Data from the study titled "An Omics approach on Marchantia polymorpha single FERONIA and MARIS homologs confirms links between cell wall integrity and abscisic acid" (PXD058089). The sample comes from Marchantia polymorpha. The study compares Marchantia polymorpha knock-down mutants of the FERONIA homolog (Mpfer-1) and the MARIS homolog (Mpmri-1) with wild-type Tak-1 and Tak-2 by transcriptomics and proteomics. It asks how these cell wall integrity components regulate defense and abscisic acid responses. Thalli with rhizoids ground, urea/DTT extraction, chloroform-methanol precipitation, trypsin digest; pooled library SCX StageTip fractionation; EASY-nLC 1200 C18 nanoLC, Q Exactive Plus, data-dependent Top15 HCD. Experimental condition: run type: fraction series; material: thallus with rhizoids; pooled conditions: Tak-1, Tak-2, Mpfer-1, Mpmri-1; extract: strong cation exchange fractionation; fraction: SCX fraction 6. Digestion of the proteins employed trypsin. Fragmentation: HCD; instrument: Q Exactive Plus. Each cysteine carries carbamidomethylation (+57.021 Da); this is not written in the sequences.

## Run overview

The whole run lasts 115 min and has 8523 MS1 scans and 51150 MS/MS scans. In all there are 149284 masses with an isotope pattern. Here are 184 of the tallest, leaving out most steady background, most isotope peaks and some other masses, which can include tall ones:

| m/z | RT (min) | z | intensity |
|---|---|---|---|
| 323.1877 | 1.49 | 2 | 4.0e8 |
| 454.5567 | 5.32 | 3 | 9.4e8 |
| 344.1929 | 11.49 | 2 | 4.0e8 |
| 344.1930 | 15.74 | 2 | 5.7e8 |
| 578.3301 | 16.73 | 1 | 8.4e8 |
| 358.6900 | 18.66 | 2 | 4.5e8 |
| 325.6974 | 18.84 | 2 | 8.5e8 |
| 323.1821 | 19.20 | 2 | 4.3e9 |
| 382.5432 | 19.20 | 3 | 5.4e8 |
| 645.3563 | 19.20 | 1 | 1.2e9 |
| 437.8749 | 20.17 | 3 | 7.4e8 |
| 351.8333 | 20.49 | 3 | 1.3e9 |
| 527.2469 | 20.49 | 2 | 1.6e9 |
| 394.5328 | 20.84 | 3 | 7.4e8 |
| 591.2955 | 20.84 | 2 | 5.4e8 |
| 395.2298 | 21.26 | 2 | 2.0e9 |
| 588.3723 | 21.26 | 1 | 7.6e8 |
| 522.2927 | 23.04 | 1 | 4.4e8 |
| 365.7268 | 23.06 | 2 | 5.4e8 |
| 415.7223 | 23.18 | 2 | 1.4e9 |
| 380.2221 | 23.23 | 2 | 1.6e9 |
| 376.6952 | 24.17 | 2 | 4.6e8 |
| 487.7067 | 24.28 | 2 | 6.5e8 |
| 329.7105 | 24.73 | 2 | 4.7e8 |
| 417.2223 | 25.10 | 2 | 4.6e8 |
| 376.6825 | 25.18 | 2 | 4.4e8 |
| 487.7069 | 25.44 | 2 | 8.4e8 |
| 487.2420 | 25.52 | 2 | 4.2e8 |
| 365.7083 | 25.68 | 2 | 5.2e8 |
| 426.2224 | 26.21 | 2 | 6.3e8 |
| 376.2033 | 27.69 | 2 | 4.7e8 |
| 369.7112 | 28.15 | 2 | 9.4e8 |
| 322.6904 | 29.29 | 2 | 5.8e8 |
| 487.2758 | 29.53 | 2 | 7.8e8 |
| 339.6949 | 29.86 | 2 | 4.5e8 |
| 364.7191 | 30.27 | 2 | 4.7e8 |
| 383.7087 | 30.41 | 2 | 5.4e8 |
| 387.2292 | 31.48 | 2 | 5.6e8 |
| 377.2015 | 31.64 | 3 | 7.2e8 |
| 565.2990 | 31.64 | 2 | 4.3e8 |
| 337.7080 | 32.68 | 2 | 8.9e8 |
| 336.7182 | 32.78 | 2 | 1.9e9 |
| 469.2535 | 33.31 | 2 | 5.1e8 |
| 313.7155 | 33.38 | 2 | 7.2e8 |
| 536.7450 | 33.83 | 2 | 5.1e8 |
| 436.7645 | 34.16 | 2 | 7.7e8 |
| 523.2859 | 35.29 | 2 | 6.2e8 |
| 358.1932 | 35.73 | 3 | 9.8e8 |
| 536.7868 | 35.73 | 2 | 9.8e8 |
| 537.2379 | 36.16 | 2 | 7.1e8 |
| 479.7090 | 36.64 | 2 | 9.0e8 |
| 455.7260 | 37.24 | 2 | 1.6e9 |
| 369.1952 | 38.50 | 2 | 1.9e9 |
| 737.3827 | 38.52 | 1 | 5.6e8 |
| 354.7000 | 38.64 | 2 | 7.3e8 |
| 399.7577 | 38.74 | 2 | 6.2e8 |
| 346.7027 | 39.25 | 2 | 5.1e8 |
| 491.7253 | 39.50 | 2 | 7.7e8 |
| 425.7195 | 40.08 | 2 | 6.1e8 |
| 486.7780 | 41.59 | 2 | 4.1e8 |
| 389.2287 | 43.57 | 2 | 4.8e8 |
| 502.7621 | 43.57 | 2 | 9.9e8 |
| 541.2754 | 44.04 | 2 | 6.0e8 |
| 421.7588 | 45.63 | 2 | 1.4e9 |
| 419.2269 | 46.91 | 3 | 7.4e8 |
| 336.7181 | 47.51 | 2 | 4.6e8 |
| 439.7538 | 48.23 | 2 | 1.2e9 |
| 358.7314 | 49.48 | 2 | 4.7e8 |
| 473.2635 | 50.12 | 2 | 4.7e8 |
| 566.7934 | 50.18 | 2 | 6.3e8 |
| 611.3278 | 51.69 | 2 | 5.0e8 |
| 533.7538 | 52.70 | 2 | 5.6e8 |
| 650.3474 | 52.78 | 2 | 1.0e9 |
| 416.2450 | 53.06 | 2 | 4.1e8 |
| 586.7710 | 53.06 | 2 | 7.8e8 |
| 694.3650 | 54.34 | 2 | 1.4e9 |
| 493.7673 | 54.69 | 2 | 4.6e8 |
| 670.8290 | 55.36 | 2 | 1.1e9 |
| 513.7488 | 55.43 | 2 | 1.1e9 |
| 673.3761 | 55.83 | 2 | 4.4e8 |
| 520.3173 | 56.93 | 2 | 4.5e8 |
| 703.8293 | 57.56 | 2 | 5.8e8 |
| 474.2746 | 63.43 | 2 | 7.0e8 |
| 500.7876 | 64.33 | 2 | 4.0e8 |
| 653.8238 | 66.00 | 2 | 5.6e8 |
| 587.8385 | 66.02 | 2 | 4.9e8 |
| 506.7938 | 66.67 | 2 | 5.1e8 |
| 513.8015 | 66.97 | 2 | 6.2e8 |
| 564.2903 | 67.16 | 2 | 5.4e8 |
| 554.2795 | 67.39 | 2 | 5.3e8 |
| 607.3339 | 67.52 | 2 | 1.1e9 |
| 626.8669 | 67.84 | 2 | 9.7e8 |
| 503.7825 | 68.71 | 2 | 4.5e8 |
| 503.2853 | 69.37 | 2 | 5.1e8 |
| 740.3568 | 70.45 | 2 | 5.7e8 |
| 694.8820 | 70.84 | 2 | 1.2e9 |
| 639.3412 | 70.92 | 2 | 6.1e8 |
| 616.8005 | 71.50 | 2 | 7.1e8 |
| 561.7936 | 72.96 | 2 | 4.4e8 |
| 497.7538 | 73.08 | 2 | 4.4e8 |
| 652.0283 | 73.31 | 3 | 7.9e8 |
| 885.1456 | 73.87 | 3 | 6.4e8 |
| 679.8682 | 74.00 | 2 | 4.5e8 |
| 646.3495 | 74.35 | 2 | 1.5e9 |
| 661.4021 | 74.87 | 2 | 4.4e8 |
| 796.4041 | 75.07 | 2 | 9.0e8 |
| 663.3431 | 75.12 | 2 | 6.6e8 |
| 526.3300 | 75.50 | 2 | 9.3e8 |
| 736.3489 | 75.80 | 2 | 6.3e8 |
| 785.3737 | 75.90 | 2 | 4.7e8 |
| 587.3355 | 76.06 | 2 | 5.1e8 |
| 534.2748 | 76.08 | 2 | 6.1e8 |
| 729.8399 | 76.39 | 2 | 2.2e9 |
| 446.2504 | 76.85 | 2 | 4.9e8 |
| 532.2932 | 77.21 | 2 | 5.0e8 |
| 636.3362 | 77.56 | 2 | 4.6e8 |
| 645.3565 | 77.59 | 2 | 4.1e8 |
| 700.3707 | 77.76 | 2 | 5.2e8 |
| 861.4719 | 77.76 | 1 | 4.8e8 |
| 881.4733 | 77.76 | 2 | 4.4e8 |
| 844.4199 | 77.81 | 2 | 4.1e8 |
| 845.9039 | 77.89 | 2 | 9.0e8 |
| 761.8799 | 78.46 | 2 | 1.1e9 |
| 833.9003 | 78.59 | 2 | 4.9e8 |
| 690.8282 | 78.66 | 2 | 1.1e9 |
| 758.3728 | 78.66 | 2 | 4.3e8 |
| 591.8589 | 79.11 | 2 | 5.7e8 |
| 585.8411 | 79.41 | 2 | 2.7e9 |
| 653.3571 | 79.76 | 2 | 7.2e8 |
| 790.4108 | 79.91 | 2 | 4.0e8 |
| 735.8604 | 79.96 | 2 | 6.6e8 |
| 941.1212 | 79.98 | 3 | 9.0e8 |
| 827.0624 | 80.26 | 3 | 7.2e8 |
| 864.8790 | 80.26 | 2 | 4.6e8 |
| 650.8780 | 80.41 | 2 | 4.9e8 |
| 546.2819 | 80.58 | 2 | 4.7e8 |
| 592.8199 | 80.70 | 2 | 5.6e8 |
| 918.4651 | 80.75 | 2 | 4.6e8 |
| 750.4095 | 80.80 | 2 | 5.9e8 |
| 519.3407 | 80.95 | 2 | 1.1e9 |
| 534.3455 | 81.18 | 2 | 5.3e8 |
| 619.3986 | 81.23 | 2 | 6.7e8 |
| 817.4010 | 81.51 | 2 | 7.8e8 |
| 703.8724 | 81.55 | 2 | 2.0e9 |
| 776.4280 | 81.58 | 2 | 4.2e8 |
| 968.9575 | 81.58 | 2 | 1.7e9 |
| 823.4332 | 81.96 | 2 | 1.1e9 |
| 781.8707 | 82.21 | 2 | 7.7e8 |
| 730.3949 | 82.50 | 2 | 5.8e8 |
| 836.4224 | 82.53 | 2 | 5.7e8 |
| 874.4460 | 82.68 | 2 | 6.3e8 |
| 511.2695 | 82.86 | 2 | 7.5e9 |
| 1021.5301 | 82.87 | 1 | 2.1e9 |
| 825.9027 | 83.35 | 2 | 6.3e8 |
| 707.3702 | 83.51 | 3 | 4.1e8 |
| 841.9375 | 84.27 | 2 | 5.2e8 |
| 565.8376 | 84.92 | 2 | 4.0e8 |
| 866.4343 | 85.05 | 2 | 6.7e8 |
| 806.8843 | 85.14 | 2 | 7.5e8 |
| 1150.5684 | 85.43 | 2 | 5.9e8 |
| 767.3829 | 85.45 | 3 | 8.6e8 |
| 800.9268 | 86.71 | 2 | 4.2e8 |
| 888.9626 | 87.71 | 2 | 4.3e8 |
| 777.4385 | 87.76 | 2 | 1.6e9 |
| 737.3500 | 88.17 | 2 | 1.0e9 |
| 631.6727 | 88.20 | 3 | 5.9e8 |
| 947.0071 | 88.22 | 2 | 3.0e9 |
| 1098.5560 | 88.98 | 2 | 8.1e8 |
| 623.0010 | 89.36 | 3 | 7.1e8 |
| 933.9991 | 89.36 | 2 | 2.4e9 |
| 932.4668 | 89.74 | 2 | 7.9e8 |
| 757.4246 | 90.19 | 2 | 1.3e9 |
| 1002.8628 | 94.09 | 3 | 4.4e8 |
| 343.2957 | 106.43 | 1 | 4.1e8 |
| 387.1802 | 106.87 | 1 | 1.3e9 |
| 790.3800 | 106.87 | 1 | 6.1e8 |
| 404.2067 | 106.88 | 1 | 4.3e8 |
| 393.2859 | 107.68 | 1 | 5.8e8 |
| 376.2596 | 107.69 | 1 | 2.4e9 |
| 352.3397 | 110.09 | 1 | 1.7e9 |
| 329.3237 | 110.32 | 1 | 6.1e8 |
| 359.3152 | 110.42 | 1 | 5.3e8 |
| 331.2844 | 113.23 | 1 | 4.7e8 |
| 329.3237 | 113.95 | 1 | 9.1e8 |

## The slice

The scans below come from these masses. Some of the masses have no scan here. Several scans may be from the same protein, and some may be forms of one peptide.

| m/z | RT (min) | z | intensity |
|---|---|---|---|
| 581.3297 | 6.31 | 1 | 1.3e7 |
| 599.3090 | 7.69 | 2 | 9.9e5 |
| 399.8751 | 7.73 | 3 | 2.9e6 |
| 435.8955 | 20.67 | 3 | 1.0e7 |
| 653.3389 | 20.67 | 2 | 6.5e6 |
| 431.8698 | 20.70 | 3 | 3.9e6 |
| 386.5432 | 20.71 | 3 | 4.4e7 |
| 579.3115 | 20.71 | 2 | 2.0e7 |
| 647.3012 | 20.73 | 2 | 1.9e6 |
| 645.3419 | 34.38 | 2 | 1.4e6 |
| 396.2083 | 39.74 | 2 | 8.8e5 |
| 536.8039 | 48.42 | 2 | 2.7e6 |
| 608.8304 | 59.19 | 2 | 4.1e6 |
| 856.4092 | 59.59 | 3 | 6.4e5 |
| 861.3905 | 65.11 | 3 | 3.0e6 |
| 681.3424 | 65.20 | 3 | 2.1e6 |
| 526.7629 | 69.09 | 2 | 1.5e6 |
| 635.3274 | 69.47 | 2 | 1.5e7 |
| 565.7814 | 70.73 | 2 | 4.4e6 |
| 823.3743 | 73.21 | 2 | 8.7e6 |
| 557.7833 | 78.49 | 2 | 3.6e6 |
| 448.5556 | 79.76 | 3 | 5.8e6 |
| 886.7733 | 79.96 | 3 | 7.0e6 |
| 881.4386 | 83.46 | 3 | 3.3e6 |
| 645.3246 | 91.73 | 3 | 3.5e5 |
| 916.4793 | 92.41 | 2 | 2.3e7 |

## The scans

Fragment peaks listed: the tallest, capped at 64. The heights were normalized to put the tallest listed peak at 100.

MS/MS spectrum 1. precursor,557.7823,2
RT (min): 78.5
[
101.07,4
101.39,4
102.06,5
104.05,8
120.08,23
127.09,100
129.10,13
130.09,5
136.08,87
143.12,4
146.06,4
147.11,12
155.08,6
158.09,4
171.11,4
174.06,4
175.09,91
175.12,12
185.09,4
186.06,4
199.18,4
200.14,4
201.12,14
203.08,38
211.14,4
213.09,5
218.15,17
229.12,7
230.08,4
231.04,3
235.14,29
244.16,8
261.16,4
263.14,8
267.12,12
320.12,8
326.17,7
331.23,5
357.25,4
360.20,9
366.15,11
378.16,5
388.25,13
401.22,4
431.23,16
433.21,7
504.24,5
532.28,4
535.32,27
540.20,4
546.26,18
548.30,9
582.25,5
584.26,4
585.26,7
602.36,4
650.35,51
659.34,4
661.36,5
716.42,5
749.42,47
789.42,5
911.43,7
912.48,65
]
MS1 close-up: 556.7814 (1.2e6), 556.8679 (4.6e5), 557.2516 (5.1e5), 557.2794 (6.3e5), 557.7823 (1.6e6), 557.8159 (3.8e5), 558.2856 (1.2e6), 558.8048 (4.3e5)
Ion assignments: 147.11 y1, 218.15 y2, 331.23 y3, 388.25 y4, 535.32 y5, 650.35 y6, 749.42 y7, 912.48 y8, 203.08 b2, 366.15 b3, 129.10 y1-H2O, 130.09 y1-NH3, 200.14 y2-H2O, 201.12 y2-NH3, 175.09 a2, 143.12 int(GL-CO), 171.11 int(GL), 235.14 int(YV-CO), 263.14 int(YV), 320.12 int(DFG), 378.16 int(YVD), 433.21 int(DFGL), 104.05 imm M, 120.08 imm F, 136.08 imm Y
Proposed peptide: AMYVDFGLAK
Est. probability: 0.99

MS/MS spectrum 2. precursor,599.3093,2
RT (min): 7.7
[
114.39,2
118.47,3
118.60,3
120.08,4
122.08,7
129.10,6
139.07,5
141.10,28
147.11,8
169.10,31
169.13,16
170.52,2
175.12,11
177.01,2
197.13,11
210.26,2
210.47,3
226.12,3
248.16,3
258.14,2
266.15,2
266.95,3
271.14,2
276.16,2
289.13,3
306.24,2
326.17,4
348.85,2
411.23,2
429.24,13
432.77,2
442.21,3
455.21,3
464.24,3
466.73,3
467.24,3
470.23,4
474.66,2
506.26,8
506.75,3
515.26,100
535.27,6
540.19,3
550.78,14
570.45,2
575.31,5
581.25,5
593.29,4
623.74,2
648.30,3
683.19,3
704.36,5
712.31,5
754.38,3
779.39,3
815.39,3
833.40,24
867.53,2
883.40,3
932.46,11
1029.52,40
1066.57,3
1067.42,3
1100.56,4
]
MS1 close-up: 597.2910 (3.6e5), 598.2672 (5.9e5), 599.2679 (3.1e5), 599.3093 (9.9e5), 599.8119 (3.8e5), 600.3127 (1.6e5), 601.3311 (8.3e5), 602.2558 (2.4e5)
Ion assignments: 147.11 y1, 276.16 y2, 575.31 y5, 704.36 y6, 833.40 y7, 932.46 y8, 466.73 y8++, 1029.52 y9, 515.26 y9++, 1100.56 y10, 550.78 y10++, 169.10 b2, 266.15 b3, 129.10 y1-H2O, 258.14 y2-H2O, 815.39 y7-H2O, 506.26 y9-H2O++, 506.75 y9-NH3++, 141.10 a2, 169.13 int(PV-CO), 197.13 int(PV), 326.17 int(PVE)
Proposed peptide: PAPVEENGKEK
Est. probability: 0.99

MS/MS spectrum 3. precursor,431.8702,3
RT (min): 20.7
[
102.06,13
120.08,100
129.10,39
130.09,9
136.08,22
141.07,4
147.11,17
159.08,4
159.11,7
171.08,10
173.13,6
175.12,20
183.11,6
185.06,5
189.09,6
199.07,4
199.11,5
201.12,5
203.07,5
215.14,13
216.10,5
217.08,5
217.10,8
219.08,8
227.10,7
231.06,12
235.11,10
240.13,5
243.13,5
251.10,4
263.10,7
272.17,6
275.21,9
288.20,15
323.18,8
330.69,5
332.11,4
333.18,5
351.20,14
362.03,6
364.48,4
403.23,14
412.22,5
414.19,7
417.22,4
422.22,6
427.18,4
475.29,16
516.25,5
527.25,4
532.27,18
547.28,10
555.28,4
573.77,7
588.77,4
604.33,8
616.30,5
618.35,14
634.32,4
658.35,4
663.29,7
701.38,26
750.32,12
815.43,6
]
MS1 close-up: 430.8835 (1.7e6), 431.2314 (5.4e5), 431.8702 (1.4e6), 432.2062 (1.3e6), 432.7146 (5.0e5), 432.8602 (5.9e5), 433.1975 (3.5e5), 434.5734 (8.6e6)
Ion assignments: 147.11 y1, 275.21 y2, 475.29 y4, 604.33 y5, 701.38 y6, 351.20 y6++, 815.43 y7, 516.25 y9++, 573.77 y10++, 263.10 b2, 129.10 y1-H2O, 130.09 y1-NH3, 235.11 a2, 332.11 int(DDT), 427.18 int(PEAE), 555.28 int(PEAEK), 102.06 imm E, 120.08 imm F
Proposed peptide: FDDTNPEAEKK
Est. probability: 0.99

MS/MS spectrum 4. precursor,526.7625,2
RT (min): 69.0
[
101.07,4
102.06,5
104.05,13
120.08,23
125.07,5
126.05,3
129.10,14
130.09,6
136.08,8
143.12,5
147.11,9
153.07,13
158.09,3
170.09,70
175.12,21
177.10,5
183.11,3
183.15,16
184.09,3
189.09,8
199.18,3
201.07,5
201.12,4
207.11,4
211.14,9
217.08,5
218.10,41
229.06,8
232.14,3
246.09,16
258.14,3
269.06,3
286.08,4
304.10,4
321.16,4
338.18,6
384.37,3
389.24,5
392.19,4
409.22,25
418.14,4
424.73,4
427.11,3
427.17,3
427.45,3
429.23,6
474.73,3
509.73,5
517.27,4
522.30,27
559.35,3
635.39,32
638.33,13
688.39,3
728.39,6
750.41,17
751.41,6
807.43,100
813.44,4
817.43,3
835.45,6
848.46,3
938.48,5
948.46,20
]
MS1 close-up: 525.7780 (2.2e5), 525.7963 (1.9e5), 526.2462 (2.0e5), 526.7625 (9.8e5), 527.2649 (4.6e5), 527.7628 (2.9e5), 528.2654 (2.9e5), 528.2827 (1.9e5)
Ion assignments: 175.12 y1, 338.18 y2, 409.22 y3, 522.30 y4, 635.39 y5, 750.41 y6, 807.43 y7, 938.48 y8, 246.09 b2, 418.14 b4, 158.09 y1-NH3, 321.16 y2-NH3, 392.19 y3-NH3, 229.06 b2-NH3, 286.08 b3-NH3, 218.10 a2, 304.10 int(MGD), 104.05 imm M, 136.08 imm Y
Proposed peptide: NMGDLIAYR
Est. probability: 0.99
Another precursor seems to contribute: SEFEGLLEK [z=2] - 147.11 y1, 217.08 b2, 389.24 y3, 559.35 y5, 688.39 y6, 835.45 y7

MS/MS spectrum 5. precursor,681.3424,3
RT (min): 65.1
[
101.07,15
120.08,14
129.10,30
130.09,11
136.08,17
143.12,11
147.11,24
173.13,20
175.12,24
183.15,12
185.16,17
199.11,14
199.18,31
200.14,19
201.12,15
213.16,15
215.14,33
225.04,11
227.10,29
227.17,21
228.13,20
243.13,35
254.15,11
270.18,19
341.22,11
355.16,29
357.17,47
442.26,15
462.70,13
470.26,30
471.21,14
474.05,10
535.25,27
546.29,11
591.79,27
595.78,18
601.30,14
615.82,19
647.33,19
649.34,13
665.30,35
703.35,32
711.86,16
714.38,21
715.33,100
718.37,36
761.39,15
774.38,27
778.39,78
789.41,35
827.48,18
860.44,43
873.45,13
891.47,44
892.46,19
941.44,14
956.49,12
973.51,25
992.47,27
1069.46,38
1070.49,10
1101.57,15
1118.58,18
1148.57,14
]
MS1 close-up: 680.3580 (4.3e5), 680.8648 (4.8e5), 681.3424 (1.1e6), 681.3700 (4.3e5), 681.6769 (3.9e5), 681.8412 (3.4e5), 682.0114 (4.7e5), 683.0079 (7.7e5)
Ion assignments: 147.11 y1, 546.29 y5, 647.33 y6, 718.37 y7, 789.41 y8, 860.44 y9, 973.51 y10, 1101.57 y11, 615.82 y12++, 601.30 b5, 715.33 b6, 941.44 b8, 471.21 b8++, 1069.46 b9, 535.25 b9++, 591.79 b10++, 129.10 y1-H2O, 130.09 y1-NH3, 956.49 y10-NH3, 462.70 b8-NH3++, 355.16 int(PEQ), 101.07 imm Q
Proposed peptide: DRVETNPEQLAAATAQAEK
Est. probability: 0.99

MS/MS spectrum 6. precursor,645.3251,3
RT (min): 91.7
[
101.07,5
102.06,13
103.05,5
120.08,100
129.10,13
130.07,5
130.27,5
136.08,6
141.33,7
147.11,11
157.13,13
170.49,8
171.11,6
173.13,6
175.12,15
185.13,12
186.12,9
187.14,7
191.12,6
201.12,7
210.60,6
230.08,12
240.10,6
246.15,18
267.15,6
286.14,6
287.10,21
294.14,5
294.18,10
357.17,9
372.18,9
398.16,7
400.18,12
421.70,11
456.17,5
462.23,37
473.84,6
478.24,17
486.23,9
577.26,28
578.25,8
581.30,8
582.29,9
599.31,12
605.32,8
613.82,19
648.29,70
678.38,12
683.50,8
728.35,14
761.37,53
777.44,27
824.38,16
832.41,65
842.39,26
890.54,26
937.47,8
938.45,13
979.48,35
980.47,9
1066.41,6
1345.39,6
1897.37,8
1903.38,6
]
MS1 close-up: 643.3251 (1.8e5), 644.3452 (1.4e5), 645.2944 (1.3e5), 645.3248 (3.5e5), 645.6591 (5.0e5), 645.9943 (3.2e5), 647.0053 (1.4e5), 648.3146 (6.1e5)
Ion assignments: 175.12 y1, 246.15 y2, 462.23 y4, 577.26 y5, 648.29 y6, 761.37 y7, 832.41 y8, 979.48 y9, 486.23 b5, 599.31 b6, 728.35 b7, 842.39 b8, 372.18 y7-H2O++, 240.10 b2-NH3, 398.16 b4-NH3, 581.30 b6-H2O, 582.29 b6-NH3, 824.38 b8-H2O, 937.47 b9-H2O, 938.45 b9-NH3, 101.07 a1, 157.13 int(AL-CO), 185.13 int(AL), 357.17 int(LEN), 102.06 imm E, 120.08 imm F
Proposed peptide: QQSAALENLFAIADSEAR
Est. probability: 0.99

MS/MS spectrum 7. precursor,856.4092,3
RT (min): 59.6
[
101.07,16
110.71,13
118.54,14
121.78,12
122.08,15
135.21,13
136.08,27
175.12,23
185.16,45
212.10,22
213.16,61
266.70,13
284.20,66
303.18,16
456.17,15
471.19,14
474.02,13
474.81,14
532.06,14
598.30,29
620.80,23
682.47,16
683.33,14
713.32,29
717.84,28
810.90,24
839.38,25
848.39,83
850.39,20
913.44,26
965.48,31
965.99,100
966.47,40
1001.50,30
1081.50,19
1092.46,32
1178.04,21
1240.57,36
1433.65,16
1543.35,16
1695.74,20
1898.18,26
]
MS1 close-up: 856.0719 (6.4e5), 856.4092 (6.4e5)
Ion assignments: 175.12 y1, 303.18 y2, 598.30 y5, 713.32 y6, 913.44 y8, 1240.57 y11, 620.80 y11++, 1695.74 y15, 848.39 y15++, 1092.46 y20++, 213.16 b2, 284.20 b3, 839.38 y15-H2O++, 185.16 a2, 850.39 precursor-NH3+++, 212.10 int(NP), 456.17 int(PEDN), 101.07 imm Q
Proposed peptide: VLAVGTNSEPEDNPTESIDTGHQR with an M+1 precursor
Est. probability: 0.90

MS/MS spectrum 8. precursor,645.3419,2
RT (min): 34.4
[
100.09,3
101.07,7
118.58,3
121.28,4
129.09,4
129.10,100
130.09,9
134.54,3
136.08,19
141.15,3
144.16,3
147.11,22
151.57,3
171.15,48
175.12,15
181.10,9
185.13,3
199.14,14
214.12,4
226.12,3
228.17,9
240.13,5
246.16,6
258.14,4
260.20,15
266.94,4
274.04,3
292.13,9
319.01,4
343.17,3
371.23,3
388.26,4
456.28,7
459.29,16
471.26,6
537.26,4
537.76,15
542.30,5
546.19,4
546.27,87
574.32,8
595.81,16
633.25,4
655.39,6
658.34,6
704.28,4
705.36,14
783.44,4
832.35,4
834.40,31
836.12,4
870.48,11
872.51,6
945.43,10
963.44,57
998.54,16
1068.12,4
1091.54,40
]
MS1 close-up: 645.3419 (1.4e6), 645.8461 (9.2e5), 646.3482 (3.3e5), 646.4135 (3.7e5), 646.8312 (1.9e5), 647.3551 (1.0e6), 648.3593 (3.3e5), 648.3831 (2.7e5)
Ion assignments: 147.11 y1, 260.20 y2, 388.26 y3, 459.29 y4, 574.32 y5, 705.36 y6, 834.40 y7, 963.44 y8, 1091.54 y9, 546.27 y9++, 595.81 y10++, 199.14 b2, 456.28 b4, 129.10 y1-H2O, 130.09 y1-NH3, 371.23 y3-NH3, 945.43 y8-H2O, 537.26 y9-H2O++, 537.76 y9-NH3++, 171.15 a2, 228.17 int(VK), 240.13 int(KE-H2O), 258.14 int(KE), 101.07 imm Q
Proposed peptide: VVKEEMDAQLK
Est. probability: 0.99

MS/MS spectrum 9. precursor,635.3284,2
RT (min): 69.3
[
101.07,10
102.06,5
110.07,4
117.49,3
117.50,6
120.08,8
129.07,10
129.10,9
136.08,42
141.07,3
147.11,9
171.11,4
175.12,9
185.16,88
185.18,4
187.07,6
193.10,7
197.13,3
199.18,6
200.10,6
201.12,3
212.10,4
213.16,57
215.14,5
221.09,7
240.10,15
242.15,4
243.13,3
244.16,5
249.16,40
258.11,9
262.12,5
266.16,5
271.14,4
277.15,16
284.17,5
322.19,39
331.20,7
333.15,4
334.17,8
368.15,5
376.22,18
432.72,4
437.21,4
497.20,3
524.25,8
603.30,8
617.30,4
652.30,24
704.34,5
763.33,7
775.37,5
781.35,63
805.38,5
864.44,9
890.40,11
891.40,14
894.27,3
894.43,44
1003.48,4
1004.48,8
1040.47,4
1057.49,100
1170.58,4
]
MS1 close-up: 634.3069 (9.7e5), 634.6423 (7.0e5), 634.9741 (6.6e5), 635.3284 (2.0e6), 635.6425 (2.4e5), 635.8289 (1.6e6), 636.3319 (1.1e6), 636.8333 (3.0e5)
Ion assignments: 175.12 y1, 322.19 y2, 437.21 y3, 524.25 y4, 652.30 y5, 781.35 y6, 894.43 y7, 1057.49 y8, 1170.58 y9, 213.16 b2, 376.22 b3, 763.33 y6-H2O, 1040.47 y8-NH3, 185.16 a2, 215.14 int(IE-CO), 240.10 int(EQ-H2O), 243.13 int(IE), 249.16 int(IY-CO), 258.11 int(EQ), 277.15 int(IY), 101.07 imm Q, 102.06 imm E, 120.08 imm F, 136.08 imm Y
Proposed peptide: VIYIEQSDFR
Est. probability: 0.99

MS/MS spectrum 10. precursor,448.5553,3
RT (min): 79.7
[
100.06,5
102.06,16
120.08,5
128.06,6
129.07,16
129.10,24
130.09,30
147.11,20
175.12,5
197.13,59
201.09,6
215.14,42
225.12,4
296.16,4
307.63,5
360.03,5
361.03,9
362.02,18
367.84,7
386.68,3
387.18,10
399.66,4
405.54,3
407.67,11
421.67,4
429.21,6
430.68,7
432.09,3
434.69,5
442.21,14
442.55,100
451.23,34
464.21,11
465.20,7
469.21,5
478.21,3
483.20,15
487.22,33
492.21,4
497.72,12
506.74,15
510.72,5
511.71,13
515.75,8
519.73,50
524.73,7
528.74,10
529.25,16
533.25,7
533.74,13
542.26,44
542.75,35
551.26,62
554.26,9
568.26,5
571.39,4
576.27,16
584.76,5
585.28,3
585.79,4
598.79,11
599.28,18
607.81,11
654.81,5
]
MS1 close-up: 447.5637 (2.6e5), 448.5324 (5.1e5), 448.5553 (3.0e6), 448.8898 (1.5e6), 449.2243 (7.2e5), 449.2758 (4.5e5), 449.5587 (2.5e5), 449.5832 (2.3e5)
Ion assignments: 147.11 y1, 451.23 y7++, 515.75 y8++, 551.26 y9++, 367.84 y9+++, 469.21 b8++, 599.28 b10++, 129.10 y1-H2O, 130.09 y1-NH3, 442.21 y7-H2O++, 506.74 y8-H2O++, 542.26 y9-H2O++, 542.75 y9-NH3++, 533.74 b9-H2O++, 442.55 precursor-H2O+++, 102.06 imm E, 120.08 imm F
Proposed peptide: KNAEAKELFLK + an iron(III) ion in place of three protons (+52.911 Da) (site open)
Est. probability: 0.85
Other candidates: none of these (prob. 0.15)

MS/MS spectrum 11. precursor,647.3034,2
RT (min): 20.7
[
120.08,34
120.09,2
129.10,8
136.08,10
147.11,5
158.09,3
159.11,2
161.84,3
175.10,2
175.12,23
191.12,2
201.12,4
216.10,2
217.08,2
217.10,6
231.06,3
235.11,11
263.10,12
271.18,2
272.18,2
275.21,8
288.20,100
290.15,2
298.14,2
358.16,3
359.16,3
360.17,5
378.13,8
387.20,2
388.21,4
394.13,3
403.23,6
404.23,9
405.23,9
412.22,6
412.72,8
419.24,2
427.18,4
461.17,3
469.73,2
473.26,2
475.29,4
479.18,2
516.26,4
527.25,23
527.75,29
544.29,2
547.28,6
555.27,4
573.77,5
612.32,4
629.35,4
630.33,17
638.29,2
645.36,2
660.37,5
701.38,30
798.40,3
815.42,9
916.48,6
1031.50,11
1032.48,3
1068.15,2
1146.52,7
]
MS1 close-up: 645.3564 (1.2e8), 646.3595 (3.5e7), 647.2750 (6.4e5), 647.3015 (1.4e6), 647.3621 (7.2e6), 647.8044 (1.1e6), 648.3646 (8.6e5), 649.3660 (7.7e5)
Same neutral mass as scan 3, in a different charge state and at about the same time. The peaks in common include that scan's b2, y1, y2, y4, y6, y7, y9++ and y10++.
Ion assignments: 147.11 y1, 275.21 y2, 475.29 y4, 701.38 y6, 815.42 y7, 916.48 y8, 1031.50 y9, 516.26 y9++, 1146.52 y10, 573.77 y10++, 263.10 b2, 378.13 b3, 479.18 b4, 129.10 y1-H2O, 798.40 y7-NH3, 461.17 b4-H2O, 235.11 a2, 638.29 precursor-H2O++, 298.14 int(PEA), 427.18 int(PEAE), 555.27 int(PEAEK), 120.08 imm F
Proposed peptide: FDDTNPEAEKK
Est. probability: 0.99

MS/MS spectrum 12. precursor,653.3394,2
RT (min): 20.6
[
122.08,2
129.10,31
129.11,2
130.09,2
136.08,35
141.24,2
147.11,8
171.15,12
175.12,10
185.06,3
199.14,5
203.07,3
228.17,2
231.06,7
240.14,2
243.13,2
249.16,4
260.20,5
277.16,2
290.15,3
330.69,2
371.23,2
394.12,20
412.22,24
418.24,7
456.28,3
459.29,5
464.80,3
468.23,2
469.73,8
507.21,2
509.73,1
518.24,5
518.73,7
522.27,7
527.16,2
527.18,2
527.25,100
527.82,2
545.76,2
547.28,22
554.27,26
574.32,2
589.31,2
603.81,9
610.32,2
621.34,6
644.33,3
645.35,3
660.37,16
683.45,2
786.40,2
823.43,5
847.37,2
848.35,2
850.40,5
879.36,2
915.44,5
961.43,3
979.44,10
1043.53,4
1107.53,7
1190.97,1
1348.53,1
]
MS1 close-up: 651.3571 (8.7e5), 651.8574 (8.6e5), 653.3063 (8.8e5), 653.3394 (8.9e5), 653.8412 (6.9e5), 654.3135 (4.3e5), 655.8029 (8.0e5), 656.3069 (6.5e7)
Against scan 8, this peptide measures about 15.99 Da heavier. The peaks in common include that scan's b2, b4, y1, y2, y4 and y5. Moved by the same mass, divided by the ion's charge: scan 8's y7 to 850.40, y8 to 979.44, y9 to 1107.53, y9++ to 554.27, y10++ to 603.81.
Ion assignments: 147.11 y1, 260.20 y2, 459.29 y4, 574.32 y5, 850.40 y7, 979.44 y8, 1107.53 y9, 554.27 y9++, 603.81 y10++, 199.14 b2, 456.28 b4, 129.10 y1-H2O, 130.09 y1-NH3, 371.23 y3-NH3, 786.40 y7-CH4SO, 915.44 y8-CH4SO, 961.43 y8-H2O, 522.27 y9-CH4SO++, 545.76 y9-NH3++, 171.15 a2, 621.34 precursor-CH4SO++, 644.33 precursor-H2O++
Proposed peptide: VVKEEM(+15.99)DAQLK
Est. probability: 0.99

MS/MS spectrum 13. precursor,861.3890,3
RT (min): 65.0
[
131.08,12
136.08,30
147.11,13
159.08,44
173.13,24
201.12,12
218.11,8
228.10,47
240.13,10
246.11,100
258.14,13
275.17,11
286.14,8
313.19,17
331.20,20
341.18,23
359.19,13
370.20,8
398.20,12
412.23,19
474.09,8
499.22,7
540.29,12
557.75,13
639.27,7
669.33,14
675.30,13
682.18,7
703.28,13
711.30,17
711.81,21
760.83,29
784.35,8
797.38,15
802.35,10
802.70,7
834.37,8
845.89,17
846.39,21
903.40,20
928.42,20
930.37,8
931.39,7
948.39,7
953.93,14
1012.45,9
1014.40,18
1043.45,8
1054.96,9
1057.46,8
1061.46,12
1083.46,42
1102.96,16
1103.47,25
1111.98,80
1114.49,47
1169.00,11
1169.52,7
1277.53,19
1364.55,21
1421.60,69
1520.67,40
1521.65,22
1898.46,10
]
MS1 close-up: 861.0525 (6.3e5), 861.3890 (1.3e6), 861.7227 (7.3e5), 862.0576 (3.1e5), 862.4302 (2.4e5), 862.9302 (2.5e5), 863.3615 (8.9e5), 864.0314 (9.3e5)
Ion assignments: 147.11 y1, 275.17 y2, 412.23 y3, 540.29 y4, 669.33 y5, 797.38 y6, 928.42 y7, 1057.46 y8, 1114.49 y9, 557.75 y9++, 1277.53 y10, 639.27 y10++, 1421.60 y12, 711.30 y12++, 1520.67 y13, 760.83 y13++, 845.89 y15++, 903.40 y16++, 953.93 y17++, 1054.96 y19++, 1083.46 y20++, 1111.98 y21++, 159.08 b2, 246.11 b3, 359.19 b4, 675.30 b8, 948.39 b11, 1061.46 b12, 258.14 y2-NH3, 1102.96 y21-H2O++, 1103.47 y21-NH3++, 228.10 b3-H2O, 341.18 b4-H2O, 398.20 b5-H2O, 930.37 b11-H2O, 1043.45 b12-H2O, 131.08 a2, 218.11 a3, 331.20 a4, 173.13 int(SL-CO), 201.12 int(SL), 286.14 int(DGI), 136.08 imm Y, 711.81 y12++ M+1, 846.39 y15++ M+1
Proposed peptide: TGSLGGSDTDGIVGSYGEMQEQHQK with an M+1 precursor
Est. probability: 0.99

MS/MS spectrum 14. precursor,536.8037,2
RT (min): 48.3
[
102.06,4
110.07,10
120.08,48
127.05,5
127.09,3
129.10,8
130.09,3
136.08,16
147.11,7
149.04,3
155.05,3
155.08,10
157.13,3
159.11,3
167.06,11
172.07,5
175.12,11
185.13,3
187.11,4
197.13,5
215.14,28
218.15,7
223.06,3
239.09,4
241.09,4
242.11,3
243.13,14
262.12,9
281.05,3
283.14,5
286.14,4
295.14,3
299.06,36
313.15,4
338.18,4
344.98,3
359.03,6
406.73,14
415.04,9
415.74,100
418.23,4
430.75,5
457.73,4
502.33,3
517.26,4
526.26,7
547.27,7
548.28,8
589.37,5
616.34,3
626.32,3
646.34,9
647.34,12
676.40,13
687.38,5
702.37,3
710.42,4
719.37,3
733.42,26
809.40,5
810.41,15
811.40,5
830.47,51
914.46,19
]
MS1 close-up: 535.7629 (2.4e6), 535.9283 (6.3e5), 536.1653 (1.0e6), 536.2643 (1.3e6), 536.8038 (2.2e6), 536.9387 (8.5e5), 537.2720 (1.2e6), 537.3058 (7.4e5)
Ion assignments: 175.12 y1, 502.33 y4, 589.37 y5, 676.40 y6, 733.42 y7, 830.47 y8, 415.74 y8++, 243.13 b2, 406.73 y8-H2O++, 215.14 a2, 127.09 int(PG-CO), 155.08 int(PG), 242.11 int(PGS), 102.06 imm E
Proposed peptide: LEPGSSTLIR
Est. probability: 0.99
Another precursor seems to contribute: GGFYVEAEAK [z=2] - 147.11 y1, 218.15 y2, 262.12 b3, 418.23 y4, 547.27 y5, 646.34 y6, 809.40 y7

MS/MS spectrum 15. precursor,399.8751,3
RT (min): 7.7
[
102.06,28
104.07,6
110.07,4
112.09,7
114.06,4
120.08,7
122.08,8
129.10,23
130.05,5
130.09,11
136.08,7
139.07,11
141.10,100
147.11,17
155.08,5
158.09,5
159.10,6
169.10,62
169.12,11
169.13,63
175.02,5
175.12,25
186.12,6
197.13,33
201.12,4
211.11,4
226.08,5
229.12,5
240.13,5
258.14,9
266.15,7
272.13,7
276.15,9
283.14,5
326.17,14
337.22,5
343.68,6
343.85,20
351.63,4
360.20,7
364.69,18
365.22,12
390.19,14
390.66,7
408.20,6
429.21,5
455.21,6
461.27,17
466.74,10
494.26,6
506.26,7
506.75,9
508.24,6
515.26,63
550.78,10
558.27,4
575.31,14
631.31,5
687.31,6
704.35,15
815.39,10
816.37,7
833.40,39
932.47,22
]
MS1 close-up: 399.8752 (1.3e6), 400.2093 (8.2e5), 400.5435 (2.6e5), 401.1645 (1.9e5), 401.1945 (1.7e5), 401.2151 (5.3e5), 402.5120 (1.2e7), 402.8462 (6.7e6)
The same neutral mass as scan 2, at another charge and at about the same time. Shared peaks include that scan's y2, y5, y6, y7, y8, y8++, y9++ and y10++.
Ion assignments: 147.11 y1, 276.15 y2, 461.27 y4, 575.31 y5, 704.35 y6, 833.40 y7, 932.47 y8, 466.74 y8++, 515.26 y9++, 343.85 y9+++, 550.78 y10++, 169.10 b2, 266.15 b3, 365.22 b4, 494.26 b5, 129.10 y1-H2O, 130.09 y1-NH3, 258.14 y2-H2O, 343.68 y6-H2O++, 815.39 y7-H2O, 816.37 y7-NH3, 408.20 y7-H2O++, 506.26 y9-H2O++, 506.75 y9-NH3++, 141.10 a2, 337.22 a4, 169.13 int(PV-CO), 186.12 int(GK), 197.13 int(PV), 201.12 int(VE-CO), 211.11 int(VE-H2O), 229.12 int(VE), 326.17 int(PVE), 429.21 int(ENGK), 455.21 int(PVEE), 102.06 imm E
Proposed peptide: PAPVEENGKEK
Est. probability: 0.99

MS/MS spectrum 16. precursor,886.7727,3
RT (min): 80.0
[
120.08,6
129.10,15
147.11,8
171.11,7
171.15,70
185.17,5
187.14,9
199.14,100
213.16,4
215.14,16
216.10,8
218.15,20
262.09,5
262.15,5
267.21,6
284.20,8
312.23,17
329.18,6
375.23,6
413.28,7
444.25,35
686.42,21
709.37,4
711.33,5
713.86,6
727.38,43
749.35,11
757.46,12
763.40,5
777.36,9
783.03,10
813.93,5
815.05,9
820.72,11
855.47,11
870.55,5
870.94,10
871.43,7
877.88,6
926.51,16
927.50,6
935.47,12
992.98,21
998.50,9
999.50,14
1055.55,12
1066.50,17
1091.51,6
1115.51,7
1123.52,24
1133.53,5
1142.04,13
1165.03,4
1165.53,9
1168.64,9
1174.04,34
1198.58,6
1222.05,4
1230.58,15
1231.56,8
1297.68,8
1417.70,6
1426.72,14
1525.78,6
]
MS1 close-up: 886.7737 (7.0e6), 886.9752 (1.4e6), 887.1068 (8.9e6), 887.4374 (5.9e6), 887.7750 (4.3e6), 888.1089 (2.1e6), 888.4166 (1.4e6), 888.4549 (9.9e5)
Ion assignments: 147.11 y1, 218.15 y2, 444.25 y4, 727.38 y6, 855.47 y7, 926.51 y8, 1055.55 y9, 1168.64 y10, 1297.68 y11, 1426.72 y12, 713.86 y12++, 1525.78 y13, 763.40 y13++, 813.93 y14++, 870.94 y15++, 935.47 y16++, 992.98 y17++, 1066.50 y18++, 1123.52 y19++, 1174.04 y20++, 783.03 y20+++, 1230.58 y21++, 820.72 y21+++, 199.14 b2, 312.23 b3, 413.28 b4, 1133.53 b10, 129.10 y1-H2O, 329.18 y3-H2O, 709.37 y6-H2O, 1142.04 y20-CH4SO++, 1165.03 y20-H2O++, 1165.53 y20-NH3++, 1198.58 y21-CH4SO++, 1115.51 b10-H2O, 171.15 a2, 185.17 int(VI-CO), 187.14 int(IT-CO), 213.16 int(VI), 215.14 int(IT), 216.10 int(TN), 262.09 int(NM(+15.99))
Proposed peptide: VVITNM(+15.99)DENTVEELEAKPWPEAK
Est. probability: 0.99

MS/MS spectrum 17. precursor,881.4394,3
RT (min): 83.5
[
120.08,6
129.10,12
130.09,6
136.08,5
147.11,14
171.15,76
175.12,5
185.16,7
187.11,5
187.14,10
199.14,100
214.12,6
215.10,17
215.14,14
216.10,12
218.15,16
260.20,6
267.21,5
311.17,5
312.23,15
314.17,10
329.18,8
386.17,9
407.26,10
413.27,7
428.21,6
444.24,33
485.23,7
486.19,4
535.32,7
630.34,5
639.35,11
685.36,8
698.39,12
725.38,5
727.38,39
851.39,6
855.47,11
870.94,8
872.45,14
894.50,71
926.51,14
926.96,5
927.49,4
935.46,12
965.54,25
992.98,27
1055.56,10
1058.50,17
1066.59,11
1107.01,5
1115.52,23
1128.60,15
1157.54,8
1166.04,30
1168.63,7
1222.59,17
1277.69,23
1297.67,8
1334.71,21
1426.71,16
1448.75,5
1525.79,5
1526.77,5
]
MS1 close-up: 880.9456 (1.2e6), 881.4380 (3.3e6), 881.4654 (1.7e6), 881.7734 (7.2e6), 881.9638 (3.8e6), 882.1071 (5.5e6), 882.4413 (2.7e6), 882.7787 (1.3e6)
Relative to scan 16, this peptide measures about 16.00 Da lighter. Recurring here: scan 16's y9, y10, y11, y12, y13, y15++, y16++ and y17++. Moved by the same mass, divided by the ion's charge: scan 16's y18++ to 1058.50, y19++ to 1115.52, y20++ to 1166.04, y21++ to 1222.59.
Ion assignments: 147.11 y1, 218.15 y2, 444.24 y4, 727.38 y6, 855.47 y7, 926.51 y8, 1055.56 y9, 1168.63 y10, 1297.67 y11, 1426.71 y12, 1525.79 y13, 870.94 y15++, 935.46 y16++, 992.98 y17++, 1058.50 y18++, 1115.52 y19++, 1166.04 y20++, 1222.59 y21++, 199.14 b2, 312.23 b3, 413.27 b4, 129.10 y1-H2O, 130.09 y1-NH3, 329.18 y3-H2O, 926.96 y16-NH3++, 1107.01 y19-NH3++, 1157.54 y20-NH3++, 171.15 a2, 187.14 int(IT-CO), 215.14 int(IT), 216.10 int(TN)
Proposed peptide: VVITNMDENTVEELEAKPWPEAK
Est. probability: 0.99
Another precursor seems to contribute: VDVNGPNTAPVYQFLK [z=2] - 215.10 b2, 260.20 y2, 314.17 b3, 407.26 y3, 428.21 b4, 485.23 b5, 535.32 y4, 698.39 y5, 894.50 y7, 965.54 y8, 1066.59 y9, 1277.69 y11, 1334.71 y12, 1448.75 y13

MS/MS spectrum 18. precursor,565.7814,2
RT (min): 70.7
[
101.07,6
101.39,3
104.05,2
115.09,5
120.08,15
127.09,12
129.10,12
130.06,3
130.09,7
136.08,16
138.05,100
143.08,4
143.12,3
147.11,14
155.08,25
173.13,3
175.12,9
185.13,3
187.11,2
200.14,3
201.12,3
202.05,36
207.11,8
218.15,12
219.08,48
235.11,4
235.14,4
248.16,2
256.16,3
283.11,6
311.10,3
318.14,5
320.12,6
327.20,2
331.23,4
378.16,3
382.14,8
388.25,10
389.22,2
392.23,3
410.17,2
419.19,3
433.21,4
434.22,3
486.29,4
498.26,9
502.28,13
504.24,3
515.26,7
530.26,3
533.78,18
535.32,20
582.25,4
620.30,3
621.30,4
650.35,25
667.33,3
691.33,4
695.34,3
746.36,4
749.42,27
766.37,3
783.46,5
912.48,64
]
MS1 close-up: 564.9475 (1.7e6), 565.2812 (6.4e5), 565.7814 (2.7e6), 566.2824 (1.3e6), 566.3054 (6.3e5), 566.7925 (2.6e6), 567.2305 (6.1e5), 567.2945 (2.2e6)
Relative to scan 1, this peptide measures about 16.00 Da heavier. Recurring here: that scan's y1, y2, y3, y4, y5, y6, y7 and y8. Shifted by that mass: scan 1's b2 to 219.08, b3 to 382.14.
Ion assignments: 147.11 y1, 218.15 y2, 331.23 y3, 388.25 y4, 535.32 y5, 650.35 y6, 749.42 y7, 912.48 y8, 530.26 y9++, 219.08 b2, 382.14 b3, 129.10 y1-H2O, 130.09 y1-NH3, 200.14 y2-H2O, 201.12 y2-NH3, 498.26 y9-CH4SO++, 155.08 b2-CH4SO, 318.14 b3-CH4SO, 533.78 precursor-CH4SO++, 185.13 int(LA), 283.11 int(M(+15.99)Y-CO), 311.10 int(M(+15.99)Y), 320.12 int(DFG), 378.16 int(YVD), 389.22 int(FGLA), 410.17 int(M(+15.99)YV), 419.19 int(VDFG), 433.21 int(DFGL), 104.05 imm M, 120.08 imm F, 136.08 imm Y
Proposed peptide: AM(+15.99)YVDFGLAK
Est. probability: 0.99

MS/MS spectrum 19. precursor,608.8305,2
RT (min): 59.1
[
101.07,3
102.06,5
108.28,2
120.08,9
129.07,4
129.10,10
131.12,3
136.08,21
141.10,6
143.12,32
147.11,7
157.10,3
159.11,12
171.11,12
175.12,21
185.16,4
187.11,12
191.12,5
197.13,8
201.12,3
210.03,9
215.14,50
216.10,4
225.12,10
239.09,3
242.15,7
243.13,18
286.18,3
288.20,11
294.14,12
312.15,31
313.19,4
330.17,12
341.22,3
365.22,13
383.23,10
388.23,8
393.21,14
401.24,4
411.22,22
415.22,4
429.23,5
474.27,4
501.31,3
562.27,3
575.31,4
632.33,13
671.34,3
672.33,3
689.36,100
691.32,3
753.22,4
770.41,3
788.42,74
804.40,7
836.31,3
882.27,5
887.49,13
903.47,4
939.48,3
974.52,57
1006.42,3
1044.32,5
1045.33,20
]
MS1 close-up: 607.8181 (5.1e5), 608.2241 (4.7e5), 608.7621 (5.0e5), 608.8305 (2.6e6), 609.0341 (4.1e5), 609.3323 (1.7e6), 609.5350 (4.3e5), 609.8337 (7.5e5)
Ion assignments: 175.12 y1, 288.20 y2, 474.27 y4, 575.31 y5, 632.33 y6, 689.36 y7, 788.42 y8, 887.49 y9, 974.52 y10, 243.13 b2, 330.17 b3, 429.23 b4, 671.34 y7-H2O, 672.33 y7-NH3, 770.41 y8-H2O, 225.12 b2-H2O, 312.15 b3-H2O, 411.22 b4-H2O, 102.06 a1, 215.14 a2, 401.24 a4, 129.10 int(VG-CO), 157.10 int(VG), 159.11 int(SV-CO), 187.11 int(SV), 201.12 int(IS), 216.10 int(GGT), 286.18 int(SVV), 313.19 int(VVGG)
Proposed peptide: EISVVGGTGELR
Est. probability: 0.99

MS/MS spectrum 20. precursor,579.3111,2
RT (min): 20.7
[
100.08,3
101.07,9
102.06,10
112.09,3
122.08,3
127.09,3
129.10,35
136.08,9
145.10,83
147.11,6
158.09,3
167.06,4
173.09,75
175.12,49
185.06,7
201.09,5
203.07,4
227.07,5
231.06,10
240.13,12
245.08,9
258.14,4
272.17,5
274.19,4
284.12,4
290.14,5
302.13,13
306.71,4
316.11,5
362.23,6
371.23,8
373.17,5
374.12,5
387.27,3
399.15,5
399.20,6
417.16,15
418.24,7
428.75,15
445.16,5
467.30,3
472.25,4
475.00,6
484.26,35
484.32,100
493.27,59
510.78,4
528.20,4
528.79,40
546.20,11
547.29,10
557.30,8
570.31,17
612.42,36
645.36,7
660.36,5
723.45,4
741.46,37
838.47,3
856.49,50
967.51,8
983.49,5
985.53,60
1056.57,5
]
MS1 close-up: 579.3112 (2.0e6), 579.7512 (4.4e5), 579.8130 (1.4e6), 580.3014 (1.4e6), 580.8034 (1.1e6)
Ion assignments: 175.12 y1, 274.19 y2, 387.27 y3, 484.32 y4, 612.42 y5, 306.71 y5++, 741.46 y6, 371.23 y6++, 856.49 y7, 428.75 y7++, 985.53 y8, 493.27 y8++, 1056.57 y9, 528.79 y9++, 173.09 b2, 302.13 b3, 417.16 b4, 546.20 b5, 158.09 y1-NH3, 467.30 y4-NH3, 723.45 y6-H2O, 362.23 y6-H2O++, 838.47 y7-H2O, 967.51 y8-H2O, 484.26 y8-H2O++, 284.12 b3-H2O, 399.15 b4-H2O, 528.20 b5-H2O, 145.10 a2, 570.31 precursor-H2O++, 201.09 int(AE), 227.07 int(ED-H2O), 240.13 int(EK-H2O), 245.08 int(ED), 258.14 int(EK), 316.11 int(AED), 373.17 int(DEK), 374.12 int(EDE), 445.16 int(AEDE), 102.06 imm E, 112.09 imm R-NH3
Proposed peptide: TAEDEKPLVR
Est. probability: 0.99

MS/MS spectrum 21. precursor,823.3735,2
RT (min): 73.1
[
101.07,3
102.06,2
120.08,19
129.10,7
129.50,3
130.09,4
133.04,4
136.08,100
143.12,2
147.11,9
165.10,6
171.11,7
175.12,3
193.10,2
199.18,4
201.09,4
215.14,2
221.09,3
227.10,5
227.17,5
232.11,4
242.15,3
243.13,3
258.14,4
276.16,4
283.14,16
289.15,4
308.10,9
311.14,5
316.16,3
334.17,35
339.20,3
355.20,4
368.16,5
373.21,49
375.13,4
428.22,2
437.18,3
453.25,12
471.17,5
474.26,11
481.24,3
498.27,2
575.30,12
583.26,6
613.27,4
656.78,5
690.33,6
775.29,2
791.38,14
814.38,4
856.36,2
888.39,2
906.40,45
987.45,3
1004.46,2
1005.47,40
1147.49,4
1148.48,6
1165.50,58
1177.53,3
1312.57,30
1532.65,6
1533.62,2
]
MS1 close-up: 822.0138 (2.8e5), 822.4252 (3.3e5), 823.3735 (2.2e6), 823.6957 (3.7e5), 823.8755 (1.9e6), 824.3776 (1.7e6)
Ion assignments: 147.11 y1, 276.16 y2, 373.21 y3, 474.26 y4, 575.30 y5, 690.33 y6, 791.38 y7, 906.40 y8, 1005.47 y9, 1165.50 y10, 583.26 y10++, 1312.57 y11, 656.78 y11++, 1532.65 y13, 171.11 b2, 334.17 b3, 481.24 b4, 129.10 y1-H2O, 130.09 y1-NH3, 258.14 y2-H2O, 355.20 y3-H2O, 888.39 y8-H2O, 987.45 y9-H2O, 1147.49 y10-H2O, 1148.48 y10-NH3, 316.16 b3-H2O, 143.12 a2, 453.25 a4, 193.10 int(GY-CO), 221.09 int(GY), 227.10 int(PE), 283.14 int(YF-CO), 308.10 int(FC), 311.14 int(YF), 368.16 int(GYF), 375.13 int(CVD), 471.17 int(YFC), 102.06 imm E, 120.08 imm F, 133.04 imm C(cam), 136.08 imm Y
Proposed peptide: LGYFCVDTDTTPEK
Est. probability: 0.99

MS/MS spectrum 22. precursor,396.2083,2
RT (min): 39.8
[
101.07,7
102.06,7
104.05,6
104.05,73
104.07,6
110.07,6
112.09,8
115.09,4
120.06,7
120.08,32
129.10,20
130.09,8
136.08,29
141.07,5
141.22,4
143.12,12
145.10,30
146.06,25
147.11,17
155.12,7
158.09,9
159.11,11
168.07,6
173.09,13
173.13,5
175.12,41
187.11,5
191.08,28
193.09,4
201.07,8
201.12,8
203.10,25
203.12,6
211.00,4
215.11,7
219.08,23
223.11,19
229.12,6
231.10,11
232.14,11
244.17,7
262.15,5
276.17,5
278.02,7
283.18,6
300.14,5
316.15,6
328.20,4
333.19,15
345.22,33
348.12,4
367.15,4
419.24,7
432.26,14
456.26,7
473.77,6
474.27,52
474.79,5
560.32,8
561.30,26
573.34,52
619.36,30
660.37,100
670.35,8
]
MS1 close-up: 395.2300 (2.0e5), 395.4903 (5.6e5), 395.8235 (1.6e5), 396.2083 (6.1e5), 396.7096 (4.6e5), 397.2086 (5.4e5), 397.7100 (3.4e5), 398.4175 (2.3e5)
Ion assignments: 175.12 y1, 232.14 y2, 345.22 y3, 474.27 y4, 573.34 y5, 660.37 y6, 219.08 b2, 158.09 y1-NH3, 215.11 y2-NH3, 328.20 y3-NH3, 456.26 y4-H2O, 201.07 b2-H2O, 300.14 b3-H2O, 191.08 a2, 159.11 int(SV-CO), 187.11 int(SV), 201.12 int(VE-CO), 229.12 int(VE), 316.15 int(SVE), 102.06 imm E, 104.05 imm M, 112.09 imm R-NH3
Proposed peptide: MSVEIGR
Est. probability: 0.99

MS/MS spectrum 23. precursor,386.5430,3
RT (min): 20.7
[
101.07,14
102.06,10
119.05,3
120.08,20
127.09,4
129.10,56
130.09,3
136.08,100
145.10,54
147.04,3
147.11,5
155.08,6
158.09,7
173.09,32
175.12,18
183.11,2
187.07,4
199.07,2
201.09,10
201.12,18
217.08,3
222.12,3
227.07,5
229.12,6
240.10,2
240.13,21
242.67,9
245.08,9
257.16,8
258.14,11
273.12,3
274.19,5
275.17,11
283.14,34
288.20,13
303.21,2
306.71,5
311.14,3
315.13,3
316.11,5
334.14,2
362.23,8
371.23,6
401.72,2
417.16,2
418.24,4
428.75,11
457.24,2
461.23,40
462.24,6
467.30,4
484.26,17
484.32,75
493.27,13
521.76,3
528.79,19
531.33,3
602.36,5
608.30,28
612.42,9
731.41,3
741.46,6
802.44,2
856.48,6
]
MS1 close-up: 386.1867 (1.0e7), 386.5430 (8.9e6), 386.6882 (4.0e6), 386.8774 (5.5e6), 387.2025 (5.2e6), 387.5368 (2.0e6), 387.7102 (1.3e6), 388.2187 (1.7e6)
The same neutral mass as scan 20, in a different charge state and at about the same time. Recurring here: scan 20's y5, y5++, y6, y6++, y7, y7++, y8++ and y9++.
Ion assignments: 175.12 y1, 274.19 y2, 484.32 y4, 242.67 y4++, 612.42 y5, 306.71 y5++, 741.46 y6, 371.23 y6++, 856.48 y7, 428.75 y7++, 493.27 y8++, 528.79 y9++, 173.09 b2, 417.16 b4, 158.09 y1-NH3, 257.16 y2-NH3, 467.30 y4-NH3, 362.23 y6-H2O++, 484.26 y8-H2O++, 155.08 b2-H2O, 145.10 a2, 316.11 int(AED), 102.06 imm E
Proposed peptide: TAEDEKPLVR
Est. probability: 0.99

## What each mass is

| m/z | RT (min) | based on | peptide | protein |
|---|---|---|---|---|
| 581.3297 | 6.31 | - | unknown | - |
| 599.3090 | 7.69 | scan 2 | PAPVEENGKEK | glutamine--tRNA ligase (A0A176VVR5) |
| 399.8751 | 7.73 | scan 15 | PAPVEENGKEK | glutamine--tRNA ligase (A0A176VVR5) |
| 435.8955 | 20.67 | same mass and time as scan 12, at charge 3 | VVKEEM(+15.99)DAQLK | glutamine--tRNA ligase (A0A176VVR5) |
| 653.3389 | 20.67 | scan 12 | VVKEEM(+15.99)DAQLK | glutamine--tRNA ligase (A0A176VVR5) |
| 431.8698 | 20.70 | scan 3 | FDDTNPEAEKK | glutamine--tRNA ligase (A0A176VVR5) |
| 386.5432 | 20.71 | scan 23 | TAEDEKPLVR | glutamine--tRNA ligase (A0A176VVR5) |
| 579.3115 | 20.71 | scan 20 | TAEDEKPLVR | glutamine--tRNA ligase (A0A176VVR5) |
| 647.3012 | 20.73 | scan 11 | FDDTNPEAEKK | glutamine--tRNA ligase (A0A176VVR5) |
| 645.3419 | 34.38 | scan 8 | VVKEEMDAQLK | glutamine--tRNA ligase (A0A176VVR5) |
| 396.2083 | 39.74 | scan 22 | MSVEIGR | MPN domain-containing protein (A0AAF6BPG6) |
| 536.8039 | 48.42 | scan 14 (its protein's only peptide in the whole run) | LEPGSSTLIR | alpha-glucosidase (A0A176VXZ3) (rests on one peptide) |
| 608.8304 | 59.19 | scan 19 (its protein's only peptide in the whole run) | EISVVGGTGELR | Dirigent protein (A0A176W7G0) (rests on one peptide) |
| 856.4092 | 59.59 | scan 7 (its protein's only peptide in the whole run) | VLAVGTNSEPEDNPTESIDTGHQR with an M+1 precursor | Uncharacterized protein (A0A176WB07) (rests on one peptide) |
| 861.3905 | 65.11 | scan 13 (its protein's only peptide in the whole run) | TGSLGGSDTDGIVGSYGEMQEQHQK with an M+1 precursor | Amino acid transporter transmembrane domain-containing protein (A0A176VZ94) (rests on one peptide) |
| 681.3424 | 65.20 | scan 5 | DRVETNPEQLAAATAQAEK | MPN domain-containing protein (A0AAF6BPG6) |
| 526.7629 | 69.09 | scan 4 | NMGDLIAYR | glutamine--tRNA ligase (A0A176VVR5) |
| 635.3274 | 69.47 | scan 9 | VIYIEQSDFR | glutamine--tRNA ligase (A0A176VVR5) |
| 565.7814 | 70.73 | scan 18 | AM(+15.99)YVDFGLAK | glutamine--tRNA ligase (A0A176VVR5) |
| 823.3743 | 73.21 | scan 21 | LGYFCVDTDTTPEK | glutamine--tRNA ligase (A0A176VVR5) |
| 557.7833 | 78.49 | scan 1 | AMYVDFGLAK | glutamine--tRNA ligase (A0A176VVR5) |
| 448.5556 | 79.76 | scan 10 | KNAEAKELFLK + an iron(III) ion in place of three protons (+52.911 Da) (site open) | glutamine--tRNA ligase (A0A176VVR5) |
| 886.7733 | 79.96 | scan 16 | VVITNM(+15.99)DENTVEELEAKPWPEAK | glutamine--tRNA ligase (A0A176VVR5) |
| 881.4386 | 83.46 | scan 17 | VVITNMDENTVEELEAKPWPEAK | glutamine--tRNA ligase (A0A176VVR5) |
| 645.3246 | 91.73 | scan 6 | QQSAALENLFAIADSEAR | MPN domain-containing protein (A0AAF6BPG6) |
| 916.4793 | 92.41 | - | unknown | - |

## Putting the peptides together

- Scans 1, 2, 3, 4, 8, 9, 10, 11, 12, 15, 16, 17, 18, 20, 21 and 23: 10 peptides of glutamine--tRNA ligase (AXG93_1615s1570, A0A176VVR5). These scans cover residues 2-23, 175-185, 192-201, 305-314, 324-334, 438-446, 604-626, 642-651 and 777-790 of its 809 residues.
- Scans 5, 6 and 22: 3 peptides of MPN domain-containing protein (Mp_6g07290, A0AAF6BPG6). These scans cover residues 62-87 and 198-215 of its 429 residues.